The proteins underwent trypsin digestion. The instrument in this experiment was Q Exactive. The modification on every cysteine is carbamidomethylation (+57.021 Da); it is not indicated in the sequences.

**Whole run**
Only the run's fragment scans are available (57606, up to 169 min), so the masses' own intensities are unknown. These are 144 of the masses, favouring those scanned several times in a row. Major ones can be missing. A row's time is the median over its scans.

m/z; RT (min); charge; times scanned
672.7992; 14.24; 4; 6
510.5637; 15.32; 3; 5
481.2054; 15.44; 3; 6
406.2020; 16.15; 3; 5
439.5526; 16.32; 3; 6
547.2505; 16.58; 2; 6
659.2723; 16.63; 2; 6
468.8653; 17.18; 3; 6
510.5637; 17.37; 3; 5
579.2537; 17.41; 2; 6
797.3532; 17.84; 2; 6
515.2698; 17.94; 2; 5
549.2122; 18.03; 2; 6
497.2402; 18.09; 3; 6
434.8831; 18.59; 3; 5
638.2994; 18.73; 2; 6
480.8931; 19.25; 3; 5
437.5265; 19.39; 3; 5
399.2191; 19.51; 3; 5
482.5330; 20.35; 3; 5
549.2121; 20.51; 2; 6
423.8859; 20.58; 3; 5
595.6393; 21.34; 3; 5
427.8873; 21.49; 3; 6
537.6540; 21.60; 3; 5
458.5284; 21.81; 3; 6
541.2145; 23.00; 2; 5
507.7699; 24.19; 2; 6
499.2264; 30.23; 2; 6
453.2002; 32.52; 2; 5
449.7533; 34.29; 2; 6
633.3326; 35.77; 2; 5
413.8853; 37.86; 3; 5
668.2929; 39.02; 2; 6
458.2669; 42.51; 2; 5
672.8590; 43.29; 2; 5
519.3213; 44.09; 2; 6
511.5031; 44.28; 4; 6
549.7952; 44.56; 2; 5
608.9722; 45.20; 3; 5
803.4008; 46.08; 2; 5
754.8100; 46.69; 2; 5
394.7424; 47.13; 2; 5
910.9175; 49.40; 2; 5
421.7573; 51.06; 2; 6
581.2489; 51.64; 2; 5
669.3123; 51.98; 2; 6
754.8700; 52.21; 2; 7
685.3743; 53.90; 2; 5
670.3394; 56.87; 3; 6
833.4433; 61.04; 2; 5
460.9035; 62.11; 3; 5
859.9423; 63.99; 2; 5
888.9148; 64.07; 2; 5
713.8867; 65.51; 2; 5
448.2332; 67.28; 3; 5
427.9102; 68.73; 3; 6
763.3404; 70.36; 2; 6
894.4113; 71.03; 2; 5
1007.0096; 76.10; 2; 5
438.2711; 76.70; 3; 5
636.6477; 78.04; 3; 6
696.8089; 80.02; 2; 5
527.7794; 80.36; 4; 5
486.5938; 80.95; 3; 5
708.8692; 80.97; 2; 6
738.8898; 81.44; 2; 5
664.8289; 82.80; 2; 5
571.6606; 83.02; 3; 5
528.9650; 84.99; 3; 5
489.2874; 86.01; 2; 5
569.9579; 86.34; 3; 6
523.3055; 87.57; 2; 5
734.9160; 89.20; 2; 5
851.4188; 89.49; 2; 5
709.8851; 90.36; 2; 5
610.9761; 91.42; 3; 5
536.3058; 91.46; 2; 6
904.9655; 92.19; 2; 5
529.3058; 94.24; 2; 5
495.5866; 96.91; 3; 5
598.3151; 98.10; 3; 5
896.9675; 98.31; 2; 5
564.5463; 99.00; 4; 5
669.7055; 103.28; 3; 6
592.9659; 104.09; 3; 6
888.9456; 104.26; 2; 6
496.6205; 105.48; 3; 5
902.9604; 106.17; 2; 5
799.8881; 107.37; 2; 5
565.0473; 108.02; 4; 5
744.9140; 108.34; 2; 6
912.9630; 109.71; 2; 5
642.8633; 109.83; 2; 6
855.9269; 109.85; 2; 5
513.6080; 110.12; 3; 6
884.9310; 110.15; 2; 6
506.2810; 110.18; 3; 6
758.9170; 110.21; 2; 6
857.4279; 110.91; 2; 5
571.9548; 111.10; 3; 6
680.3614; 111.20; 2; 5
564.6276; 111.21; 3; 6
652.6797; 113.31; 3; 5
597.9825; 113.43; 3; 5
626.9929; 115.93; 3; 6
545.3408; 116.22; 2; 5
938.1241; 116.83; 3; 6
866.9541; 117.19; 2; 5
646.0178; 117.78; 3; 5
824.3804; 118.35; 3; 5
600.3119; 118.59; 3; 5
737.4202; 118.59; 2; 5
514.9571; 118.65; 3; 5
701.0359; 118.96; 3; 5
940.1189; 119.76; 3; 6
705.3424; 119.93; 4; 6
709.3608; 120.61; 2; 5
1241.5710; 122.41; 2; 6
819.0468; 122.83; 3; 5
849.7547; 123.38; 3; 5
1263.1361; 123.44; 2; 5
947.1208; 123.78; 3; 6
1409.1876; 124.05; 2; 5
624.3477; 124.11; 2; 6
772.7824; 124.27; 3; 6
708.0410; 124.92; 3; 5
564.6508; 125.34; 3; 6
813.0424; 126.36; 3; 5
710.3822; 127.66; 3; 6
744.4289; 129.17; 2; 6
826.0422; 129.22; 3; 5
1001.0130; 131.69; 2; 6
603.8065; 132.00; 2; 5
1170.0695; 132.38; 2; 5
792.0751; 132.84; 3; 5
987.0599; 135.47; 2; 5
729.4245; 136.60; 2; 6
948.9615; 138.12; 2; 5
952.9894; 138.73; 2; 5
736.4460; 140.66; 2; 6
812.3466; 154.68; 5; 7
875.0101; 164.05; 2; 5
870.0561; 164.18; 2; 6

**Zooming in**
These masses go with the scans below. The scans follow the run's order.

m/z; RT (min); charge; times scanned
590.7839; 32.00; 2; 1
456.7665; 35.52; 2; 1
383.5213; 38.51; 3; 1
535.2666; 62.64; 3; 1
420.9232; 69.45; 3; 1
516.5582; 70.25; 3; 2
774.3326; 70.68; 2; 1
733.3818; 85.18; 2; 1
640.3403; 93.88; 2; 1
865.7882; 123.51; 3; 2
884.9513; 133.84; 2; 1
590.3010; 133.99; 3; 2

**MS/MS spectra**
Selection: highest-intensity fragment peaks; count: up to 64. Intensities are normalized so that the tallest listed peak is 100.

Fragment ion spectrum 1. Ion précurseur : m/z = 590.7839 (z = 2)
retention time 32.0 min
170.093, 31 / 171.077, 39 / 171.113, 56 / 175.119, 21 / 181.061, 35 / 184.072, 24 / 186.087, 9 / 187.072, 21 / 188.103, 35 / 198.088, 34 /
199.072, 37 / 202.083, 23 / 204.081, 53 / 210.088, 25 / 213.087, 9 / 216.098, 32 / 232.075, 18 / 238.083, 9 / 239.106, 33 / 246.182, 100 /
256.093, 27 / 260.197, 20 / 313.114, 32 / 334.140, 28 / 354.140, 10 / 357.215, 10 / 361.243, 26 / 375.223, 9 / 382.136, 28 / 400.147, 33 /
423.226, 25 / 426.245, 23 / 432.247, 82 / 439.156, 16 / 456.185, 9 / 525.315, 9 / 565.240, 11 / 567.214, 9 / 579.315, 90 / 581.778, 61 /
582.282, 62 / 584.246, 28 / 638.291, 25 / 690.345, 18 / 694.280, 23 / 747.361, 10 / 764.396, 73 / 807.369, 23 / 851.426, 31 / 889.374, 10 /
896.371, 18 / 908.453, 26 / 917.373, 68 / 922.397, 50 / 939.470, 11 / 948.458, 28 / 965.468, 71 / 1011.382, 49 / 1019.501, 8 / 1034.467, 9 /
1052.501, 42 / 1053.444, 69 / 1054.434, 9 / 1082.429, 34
Identified fragments: [(246.182, "y2"), (375.223, "y3"), (432.247, "y4"), (579.315, "y5"), (764.396, "y7"), (851.426, "y8"), (908.453, "y9"), (965.468, "y10"), (1052.501, "y11"), (216.098, "b2"), (1034.467, "b11"), (357.215, "y3-H2O"), (690.345, "y6-NH3"), (747.361, "y7-NH3"), (198.088, "b2-H2O"), (199.072, "b2-NH3"), (256.093, "b3-NH3"), (313.114, "b4-NH3"), (400.147, "b5-NH3"), (456.185, "b6-H2O"), (584.246, "b7-H2O"), (917.373, "b10-H2O"), (188.103, "a2"), (581.778, "parent-H2O²⁺"), (184.072, "internal SGG-H2O"), (186.087, "internal GQ"), (187.072, "internal GE"), (202.083, "internal SGG"), (334.140, "internal FGE"), (582.282, "parent-H2O²⁺ iso1")]
Rank 1: QSGGSGQFGEVK
Certainty: very high
Runners-up: none

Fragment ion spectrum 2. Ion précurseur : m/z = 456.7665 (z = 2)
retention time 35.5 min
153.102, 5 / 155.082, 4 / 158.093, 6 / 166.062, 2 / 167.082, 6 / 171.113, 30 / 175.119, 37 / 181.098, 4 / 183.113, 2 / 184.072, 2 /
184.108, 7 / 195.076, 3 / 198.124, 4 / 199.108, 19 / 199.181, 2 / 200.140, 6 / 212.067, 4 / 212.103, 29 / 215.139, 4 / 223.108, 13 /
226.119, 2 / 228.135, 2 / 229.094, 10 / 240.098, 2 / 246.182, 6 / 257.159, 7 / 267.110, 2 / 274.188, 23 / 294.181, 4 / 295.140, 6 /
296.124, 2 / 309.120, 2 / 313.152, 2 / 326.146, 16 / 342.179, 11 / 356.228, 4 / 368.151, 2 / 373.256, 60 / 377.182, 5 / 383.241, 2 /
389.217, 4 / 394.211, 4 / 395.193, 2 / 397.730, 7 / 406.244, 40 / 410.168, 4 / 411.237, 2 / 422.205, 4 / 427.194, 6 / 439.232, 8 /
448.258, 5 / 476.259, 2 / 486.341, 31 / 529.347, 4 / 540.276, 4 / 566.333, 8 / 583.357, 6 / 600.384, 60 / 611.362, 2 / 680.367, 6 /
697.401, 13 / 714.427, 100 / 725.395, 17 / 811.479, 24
Identified fragments: [(175.119, "y1"), (274.188, "y2"), (373.256, "y3"), (486.341, "y4"), (600.384, "y5"), (714.427, "y6"), (811.479, "y7"), (406.244, "y7²⁺"), (199.108, "b2"), (313.152, "b3"), (427.194, "b4"), (540.276, "b5"), (158.093, "y1-NH3"), (257.159, "y2-NH3"), (356.228, "y3-NH3"), (583.357, "y5-NH3"), (697.401, "y6-NH3"), (397.730, "y7-NH3²⁺"), (181.098, "b2-H2O"), (295.140, "b3-H2O"), (296.124, "b3-NH3"), (410.168, "b4-NH3"), (171.113, "a2"), (448.258, "parent-NH3²⁺"), (184.108, "internal PN-CO"), (200.140, "internal NI-CO"), (212.103, "internal PN"), (228.135, "internal NI"), (229.094, "internal NN"), (326.146, "internal PNN"), (342.179, "internal NNI"), (439.232, "internal PNNI")]
Rank 1: TPNNIVVR
Certainty: very high
Runners-up: none

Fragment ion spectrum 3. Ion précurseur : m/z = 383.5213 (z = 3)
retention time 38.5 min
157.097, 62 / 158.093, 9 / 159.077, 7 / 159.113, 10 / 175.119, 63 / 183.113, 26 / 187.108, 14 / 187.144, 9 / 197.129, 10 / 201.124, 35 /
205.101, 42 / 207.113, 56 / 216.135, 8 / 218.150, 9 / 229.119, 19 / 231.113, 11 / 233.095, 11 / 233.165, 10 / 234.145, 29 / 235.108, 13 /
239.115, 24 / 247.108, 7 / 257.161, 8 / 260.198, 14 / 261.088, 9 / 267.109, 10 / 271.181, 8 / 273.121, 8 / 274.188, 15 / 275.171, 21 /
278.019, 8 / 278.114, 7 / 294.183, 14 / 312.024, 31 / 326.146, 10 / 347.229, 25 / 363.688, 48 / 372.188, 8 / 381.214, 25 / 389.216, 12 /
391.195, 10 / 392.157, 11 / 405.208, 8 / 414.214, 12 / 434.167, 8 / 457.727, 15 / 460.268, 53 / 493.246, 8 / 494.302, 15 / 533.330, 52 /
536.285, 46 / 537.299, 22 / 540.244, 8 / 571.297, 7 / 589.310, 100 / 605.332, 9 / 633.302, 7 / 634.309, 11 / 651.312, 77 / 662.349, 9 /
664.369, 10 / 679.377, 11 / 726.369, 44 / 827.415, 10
Identified fragments: [(175.119, "y1"), (274.188, "y2"), (460.268, "y3"), (589.310, "y4"), (726.369, "y5"), (363.688, "y5²⁺"), (827.415, "y6"), (414.214, "y6²⁺"), (457.727, "y7²⁺"), (493.246, "y8²⁺"), (235.108, "b2"), (158.093, "y1-NH3"), (257.161, "y2-NH3"), (571.297, "y4-H2O"), (405.208, "y6-H2O²⁺"), (207.113, "a2"), (326.146, "internal STH")]
Rank 1: YASTHEWVR
Certainty: very high
Runners-up: none

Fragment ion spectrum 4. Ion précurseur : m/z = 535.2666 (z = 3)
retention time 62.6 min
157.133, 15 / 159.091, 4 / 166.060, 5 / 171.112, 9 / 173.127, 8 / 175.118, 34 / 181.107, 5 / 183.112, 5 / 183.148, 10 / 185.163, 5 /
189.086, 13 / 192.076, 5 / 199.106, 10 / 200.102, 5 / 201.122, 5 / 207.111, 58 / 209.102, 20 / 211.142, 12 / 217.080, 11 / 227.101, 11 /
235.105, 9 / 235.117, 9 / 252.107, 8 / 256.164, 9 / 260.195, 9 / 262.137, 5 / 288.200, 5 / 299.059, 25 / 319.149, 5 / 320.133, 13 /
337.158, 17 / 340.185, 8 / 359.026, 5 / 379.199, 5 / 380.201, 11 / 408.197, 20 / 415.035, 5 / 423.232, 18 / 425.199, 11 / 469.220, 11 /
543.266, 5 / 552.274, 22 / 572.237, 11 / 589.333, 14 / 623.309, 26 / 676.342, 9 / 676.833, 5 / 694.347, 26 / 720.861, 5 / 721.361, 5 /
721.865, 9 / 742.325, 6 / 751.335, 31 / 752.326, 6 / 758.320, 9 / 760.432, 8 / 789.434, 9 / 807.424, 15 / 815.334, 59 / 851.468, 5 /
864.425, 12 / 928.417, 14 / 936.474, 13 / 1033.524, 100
Identified fragments: [(175.118, "y1"), (423.232, "y3"), (552.274, "y4"), (623.309, "y5"), (694.347, "y6"), (807.424, "y7"), (936.474, "y8"), (1033.524, "y9"), (720.861, "y13²⁺"), (235.105, "b2"), (676.342, "y6-H2O"), (676.833, "y12-NH3²⁺"), (207.111, "a2"), (256.164, "internal LAA"), (337.158, "internal QAH"), (340.185, "internal PEL"), (408.197, "internal AQAH"), (721.361, "y13²⁺ iso1")]
Rank 1: YAQAHPELAAEFTR
Certainty: very high
Runners-up: none

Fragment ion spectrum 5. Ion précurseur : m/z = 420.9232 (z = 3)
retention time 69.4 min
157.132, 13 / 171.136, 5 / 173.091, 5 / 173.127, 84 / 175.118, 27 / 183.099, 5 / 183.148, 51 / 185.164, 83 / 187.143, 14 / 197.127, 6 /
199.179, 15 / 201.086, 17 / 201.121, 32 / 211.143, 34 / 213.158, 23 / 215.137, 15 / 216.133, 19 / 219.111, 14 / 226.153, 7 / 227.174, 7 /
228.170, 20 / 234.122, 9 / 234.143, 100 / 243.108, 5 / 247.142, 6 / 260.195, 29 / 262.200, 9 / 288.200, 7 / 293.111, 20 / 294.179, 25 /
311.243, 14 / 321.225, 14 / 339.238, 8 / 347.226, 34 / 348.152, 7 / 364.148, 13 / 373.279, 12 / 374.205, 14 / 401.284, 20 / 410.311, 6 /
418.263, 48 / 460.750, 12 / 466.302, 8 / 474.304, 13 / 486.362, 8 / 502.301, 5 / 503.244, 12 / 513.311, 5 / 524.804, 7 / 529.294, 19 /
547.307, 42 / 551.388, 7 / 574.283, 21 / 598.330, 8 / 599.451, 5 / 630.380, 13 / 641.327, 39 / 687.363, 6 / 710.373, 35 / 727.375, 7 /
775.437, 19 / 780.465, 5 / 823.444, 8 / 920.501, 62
Identified fragments: [(234.143, "y2"), (347.226, "y3"), (418.263, "y4"), (547.307, "y5"), (710.373, "y6"), (823.444, "y7"), (920.501, "y8"), (460.750, "y8²⁺"), (524.804, "y9²⁺"), (213.158, "b2"), (551.388, "b5"), (216.133, "y2-H2O"), (201.121, "y4-NH3²⁺"), (529.294, "y5-H2O"), (211.143, "b4-NH3²⁺"), (185.164, "a2"), (173.091, "internal EA-CO"), (201.086, "internal EA"), (226.153, "internal KP"), (228.170, "internal VK"), (293.111, "internal YE"), (339.238, "internal KPL"), (364.148, "internal YEA"), (374.205, "internal PLY"), (502.301, "internal KPLY"), (503.244, "internal PLYE"), (574.283, "internal PLYEA"), (687.363, "internal PLYEAL")]
Rank 1: LVKPLYEALSK
Certainty: very high
Runners-up: none

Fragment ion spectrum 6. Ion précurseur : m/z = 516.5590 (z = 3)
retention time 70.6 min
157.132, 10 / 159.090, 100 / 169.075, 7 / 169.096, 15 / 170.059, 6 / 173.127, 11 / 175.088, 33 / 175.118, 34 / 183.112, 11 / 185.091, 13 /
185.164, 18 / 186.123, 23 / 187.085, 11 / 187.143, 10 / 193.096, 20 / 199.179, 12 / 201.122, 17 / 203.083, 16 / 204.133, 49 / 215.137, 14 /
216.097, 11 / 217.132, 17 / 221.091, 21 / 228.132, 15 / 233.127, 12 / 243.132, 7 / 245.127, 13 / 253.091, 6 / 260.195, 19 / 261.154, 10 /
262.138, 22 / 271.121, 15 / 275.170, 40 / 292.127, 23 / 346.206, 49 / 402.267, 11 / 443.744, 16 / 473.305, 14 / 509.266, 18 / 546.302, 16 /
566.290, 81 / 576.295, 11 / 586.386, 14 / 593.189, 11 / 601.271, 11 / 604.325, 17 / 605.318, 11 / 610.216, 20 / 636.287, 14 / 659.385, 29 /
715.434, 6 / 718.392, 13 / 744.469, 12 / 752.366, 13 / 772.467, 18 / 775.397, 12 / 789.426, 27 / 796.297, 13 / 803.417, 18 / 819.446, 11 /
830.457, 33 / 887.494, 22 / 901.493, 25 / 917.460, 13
Identified fragments: [(204.133, "y2"), (275.170, "y3"), (346.206, "y4"), (509.266, "y5"), (566.290, "y6"), (752.366, "y7"), (610.216, "b5"), (796.297, "b6"), (186.123, "y2-H2O"), (593.189, "b5-NH3"), (216.097, "a2"), (292.127, "internal GYA"), (159.090, "immonium W")]
Rank 1: NENHDWWGYAAGK
Certainty: very high
Runners-up: none

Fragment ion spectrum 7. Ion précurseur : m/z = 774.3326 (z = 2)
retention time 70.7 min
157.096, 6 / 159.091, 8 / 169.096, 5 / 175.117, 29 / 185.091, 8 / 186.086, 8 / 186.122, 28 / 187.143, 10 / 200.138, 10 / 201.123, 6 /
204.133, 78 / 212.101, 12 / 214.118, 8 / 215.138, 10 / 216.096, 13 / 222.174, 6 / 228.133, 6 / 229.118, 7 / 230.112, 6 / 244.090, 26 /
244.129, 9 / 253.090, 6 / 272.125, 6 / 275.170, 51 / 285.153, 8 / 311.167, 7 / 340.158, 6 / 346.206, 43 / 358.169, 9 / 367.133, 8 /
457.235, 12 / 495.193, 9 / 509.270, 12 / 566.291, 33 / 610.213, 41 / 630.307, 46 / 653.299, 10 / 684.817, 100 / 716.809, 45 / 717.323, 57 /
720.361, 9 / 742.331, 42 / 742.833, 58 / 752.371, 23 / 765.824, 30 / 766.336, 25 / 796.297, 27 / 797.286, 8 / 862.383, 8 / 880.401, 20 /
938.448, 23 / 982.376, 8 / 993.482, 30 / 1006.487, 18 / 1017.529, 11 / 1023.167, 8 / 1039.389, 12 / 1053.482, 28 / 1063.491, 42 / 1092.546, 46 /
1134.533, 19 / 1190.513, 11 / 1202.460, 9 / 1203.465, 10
Same neutral mass as scan 6, in a different charge state and at about the same time. The peaks in common include scan 6's b5, b6, y2, y3, y4, y5, y6 and y7.
Identified fragments: [(204.133, "y2"), (275.170, "y3"), (346.206, "y4"), (509.270, "y5"), (566.291, "y6"), (752.371, "y7"), (938.448, "y8"), (1053.482, "y9"), (244.090, "b2"), (495.193, "b4"), (610.213, "b5"), (796.297, "b6"), (982.376, "b7"), (1039.389, "b8"), (1202.460, "b9"), (186.122, "y2-H2O"), (216.096, "a2"), (765.824, "parent-NH3²⁺"), (367.133, "internal NHD"), (159.091, "immonium W"), (1203.465, "b9 iso1")]
Rank 1: NENHDWWGYAAGK
Certainty: very high
Runners-up: none

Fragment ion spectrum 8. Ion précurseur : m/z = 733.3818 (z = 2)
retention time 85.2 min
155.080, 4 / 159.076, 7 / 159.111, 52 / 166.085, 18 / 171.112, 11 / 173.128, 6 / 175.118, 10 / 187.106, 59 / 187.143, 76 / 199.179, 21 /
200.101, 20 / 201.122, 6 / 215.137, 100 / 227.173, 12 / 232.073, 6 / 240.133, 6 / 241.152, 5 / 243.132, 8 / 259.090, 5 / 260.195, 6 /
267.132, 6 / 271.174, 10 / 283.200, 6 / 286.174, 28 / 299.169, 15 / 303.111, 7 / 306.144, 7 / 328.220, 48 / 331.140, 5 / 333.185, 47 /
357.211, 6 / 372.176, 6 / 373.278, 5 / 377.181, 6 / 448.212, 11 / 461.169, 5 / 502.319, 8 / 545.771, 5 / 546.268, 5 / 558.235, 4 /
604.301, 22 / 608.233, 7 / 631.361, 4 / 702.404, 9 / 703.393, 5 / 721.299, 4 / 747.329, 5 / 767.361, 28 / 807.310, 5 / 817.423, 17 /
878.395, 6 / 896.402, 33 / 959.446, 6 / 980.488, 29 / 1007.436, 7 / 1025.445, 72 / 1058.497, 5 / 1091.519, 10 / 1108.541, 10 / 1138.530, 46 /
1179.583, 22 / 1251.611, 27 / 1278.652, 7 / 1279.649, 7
Identified fragments: [(175.118, "y1"), (333.185, "y3"), (448.212, "y4"), (604.301, "y6"), (767.361, "y7"), (896.402, "y8"), (1025.445, "y9"), (1138.530, "y10"), (1251.611, "y11"), (215.137, "b2"), (328.220, "b3"), (878.395, "y8-H2O"), (1007.436, "y9-H2O"), (187.143, "a2"), (159.076, "internal GT"), (199.179, "internal LL-CO"), (227.173, "internal LL"), (243.132, "internal IE"), (259.090, "internal EE"), (372.176, "internal IEE")]
Rank 1: TLLIEEYGVDGTR
Certainty: very high
Runners-up: none

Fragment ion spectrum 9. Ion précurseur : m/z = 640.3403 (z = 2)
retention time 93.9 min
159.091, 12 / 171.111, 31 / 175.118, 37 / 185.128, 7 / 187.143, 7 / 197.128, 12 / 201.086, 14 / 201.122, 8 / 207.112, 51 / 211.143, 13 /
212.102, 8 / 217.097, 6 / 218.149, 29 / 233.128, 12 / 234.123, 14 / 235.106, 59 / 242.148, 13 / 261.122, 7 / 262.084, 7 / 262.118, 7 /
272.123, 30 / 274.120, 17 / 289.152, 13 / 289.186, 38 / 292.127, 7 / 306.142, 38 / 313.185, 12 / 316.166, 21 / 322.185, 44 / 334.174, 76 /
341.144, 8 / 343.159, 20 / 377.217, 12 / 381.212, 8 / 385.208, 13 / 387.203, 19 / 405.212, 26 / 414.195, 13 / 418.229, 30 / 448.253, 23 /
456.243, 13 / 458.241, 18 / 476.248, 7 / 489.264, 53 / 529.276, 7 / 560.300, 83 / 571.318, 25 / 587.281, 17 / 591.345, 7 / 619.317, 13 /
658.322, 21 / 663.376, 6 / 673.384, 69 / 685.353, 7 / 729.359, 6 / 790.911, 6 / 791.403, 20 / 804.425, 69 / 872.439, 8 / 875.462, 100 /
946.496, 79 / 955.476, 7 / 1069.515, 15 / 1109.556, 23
Identified fragments: [(218.149, "y2"), (289.186, "y3"), (418.229, "y4"), (489.264, "y5"), (560.300, "y6"), (673.384, "y7"), (804.425, "y8"), (875.462, "y9"), (946.496, "y10"), (1109.556, "y11"), (171.111, "b2"), (334.174, "b3"), (405.212, "b4"), (476.248, "b5"), (791.403, "b8"), (201.122, "y2-NH3"), (316.166, "b3-H2O"), (387.203, "b4-H2O"), (458.241, "b5-H2O"), (377.217, "a4"), (448.253, "a5"), (185.128, "internal LA"), (201.086, "internal AE"), (207.112, "internal YA-CO"), (235.106, "internal YA"), (272.123, "internal AAE"), (274.120, "internal AAM"), (306.142, "internal YAA"), (343.159, "internal AAEA"), (385.208, "internal LAAE")]
Rank 1: GLYAAMLAAEAAK
Certainty: very high
Runners-up: none

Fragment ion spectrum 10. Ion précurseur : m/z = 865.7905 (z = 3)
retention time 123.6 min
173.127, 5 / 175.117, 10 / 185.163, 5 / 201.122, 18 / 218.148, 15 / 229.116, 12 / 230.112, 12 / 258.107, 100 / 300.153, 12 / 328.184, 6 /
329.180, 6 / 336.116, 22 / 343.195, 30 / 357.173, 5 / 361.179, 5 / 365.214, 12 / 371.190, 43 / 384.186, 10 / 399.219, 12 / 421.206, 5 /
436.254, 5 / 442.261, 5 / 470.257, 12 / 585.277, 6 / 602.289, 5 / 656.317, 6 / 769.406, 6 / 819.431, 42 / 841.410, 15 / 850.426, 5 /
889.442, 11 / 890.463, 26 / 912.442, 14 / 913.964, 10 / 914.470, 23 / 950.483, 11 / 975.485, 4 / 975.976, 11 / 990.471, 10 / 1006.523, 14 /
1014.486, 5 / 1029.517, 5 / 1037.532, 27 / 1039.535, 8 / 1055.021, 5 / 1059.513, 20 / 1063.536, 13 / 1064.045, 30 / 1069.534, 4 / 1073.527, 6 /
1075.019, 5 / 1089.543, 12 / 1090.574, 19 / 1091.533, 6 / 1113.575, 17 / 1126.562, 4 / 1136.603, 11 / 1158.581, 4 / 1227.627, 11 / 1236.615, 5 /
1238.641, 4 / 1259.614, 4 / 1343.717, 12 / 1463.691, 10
Identified fragments: [(218.148, "y2"), (365.214, "y3"), (436.254, "y4"), (819.431, "y8"), (890.463, "y9"), (1037.532, "y10"), (1136.603, "y11"), (913.964, "y18²⁺"), (1063.536, "y21²⁺"), (258.107, "b3"), (371.190, "b4"), (470.257, "b5"), (585.277, "b6"), (656.317, "b7"), (769.406, "b8"), (1091.533, "b11"), (201.122, "y2-NH3"), (841.410, "y17-NH3²⁺"), (1055.021, "y21-NH3²⁺"), (1073.527, "b11-H2O"), (230.112, "a3"), (343.195, "a4"), (442.261, "a5"), (229.116, "internal DL"), (300.153, "internal ADL"), (328.184, "internal DLV"), (384.186, "internal APTN"), (399.219, "internal ADLV"), (602.289, "internal PTNAAF"), (1064.045, "y21²⁺ iso1")]
Rank 1: AADLVDALKGDGPLTVFAPTNAAFAK plus a sodium ion in place of a proton (+21.982 Da), site not determined
Certainty: high
Runners-up: none

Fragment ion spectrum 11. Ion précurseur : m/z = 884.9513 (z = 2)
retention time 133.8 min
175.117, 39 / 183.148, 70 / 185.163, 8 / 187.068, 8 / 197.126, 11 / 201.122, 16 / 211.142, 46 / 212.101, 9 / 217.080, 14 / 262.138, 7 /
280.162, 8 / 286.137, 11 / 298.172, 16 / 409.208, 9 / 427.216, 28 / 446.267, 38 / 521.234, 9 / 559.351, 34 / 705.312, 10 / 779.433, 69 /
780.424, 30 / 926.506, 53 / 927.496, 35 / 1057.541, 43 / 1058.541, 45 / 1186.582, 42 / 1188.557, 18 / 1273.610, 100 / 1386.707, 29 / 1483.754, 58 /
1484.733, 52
Identified fragments: [(175.117, "y1"), (446.267, "y4"), (559.351, "y5"), (779.433, "y7"), (926.506, "y8"), (1057.541, "y9"), (1186.582, "y10"), (1273.610, "y11"), (1386.707, "y12"), (1483.754, "y13"), (187.068, "b2"), (286.137, "b3"), (183.148, "internal PL-CO"), (197.126, "internal VP"), (201.122, "internal LS"), (211.142, "internal PL"), (217.080, "internal SE"), (280.162, "internal PLS-H2O"), (298.172, "internal PLS"), (427.216, "internal PLSE"), (1058.541, "y9 iso1")]
Rank 1: ADVPLSEMFGYIGTLR
Certainty: very high
Runners-up: none

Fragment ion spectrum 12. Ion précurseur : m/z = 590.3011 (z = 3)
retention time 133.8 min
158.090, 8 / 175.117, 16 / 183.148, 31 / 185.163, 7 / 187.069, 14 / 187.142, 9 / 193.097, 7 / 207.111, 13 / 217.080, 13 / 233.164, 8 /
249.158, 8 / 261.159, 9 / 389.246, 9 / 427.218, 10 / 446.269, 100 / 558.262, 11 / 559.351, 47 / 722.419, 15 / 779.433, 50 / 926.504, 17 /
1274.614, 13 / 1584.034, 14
The same neutral mass as scan 11, in a different charge state and at about the same time. Recurring here: scan 11's b2, y1, y4, y5, y7 and y8.
Identified fragments: [(175.117, "y1"), (389.246, "y3"), (446.269, "y4"), (559.351, "y5"), (722.419, "y6"), (779.433, "y7"), (926.504, "y8"), (187.069, "b2"), (158.090, "y1-NH3"), (217.080, "internal SE"), (427.218, "internal PLSE")]
Rank 1: ADVPLSEMFGYIGTLR
Certainty: very high
Runners-up: none

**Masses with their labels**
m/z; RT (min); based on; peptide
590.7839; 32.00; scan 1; QSGGSGQFGEVK
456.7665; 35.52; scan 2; TPNNIVVR
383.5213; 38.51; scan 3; YASTHEWVR
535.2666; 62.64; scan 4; YAQAHPELAAEFTR
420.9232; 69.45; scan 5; LVKPLYEALSK
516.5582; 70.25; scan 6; NENHDWWGYAAGK
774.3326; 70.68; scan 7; NENHDWWGYAAGK
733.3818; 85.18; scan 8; TLLIEEYGVDGTR
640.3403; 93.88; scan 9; GLYAAMLAAEAAK
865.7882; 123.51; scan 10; AADLVDALKGDGPLTVFAPTNAAFAK plus a sodium ion in place of a proton (+21.982 Da), site not determined
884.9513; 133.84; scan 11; ADVPLSEMFGYIGTLR
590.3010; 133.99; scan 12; ADVPLSEMFGYIGTLR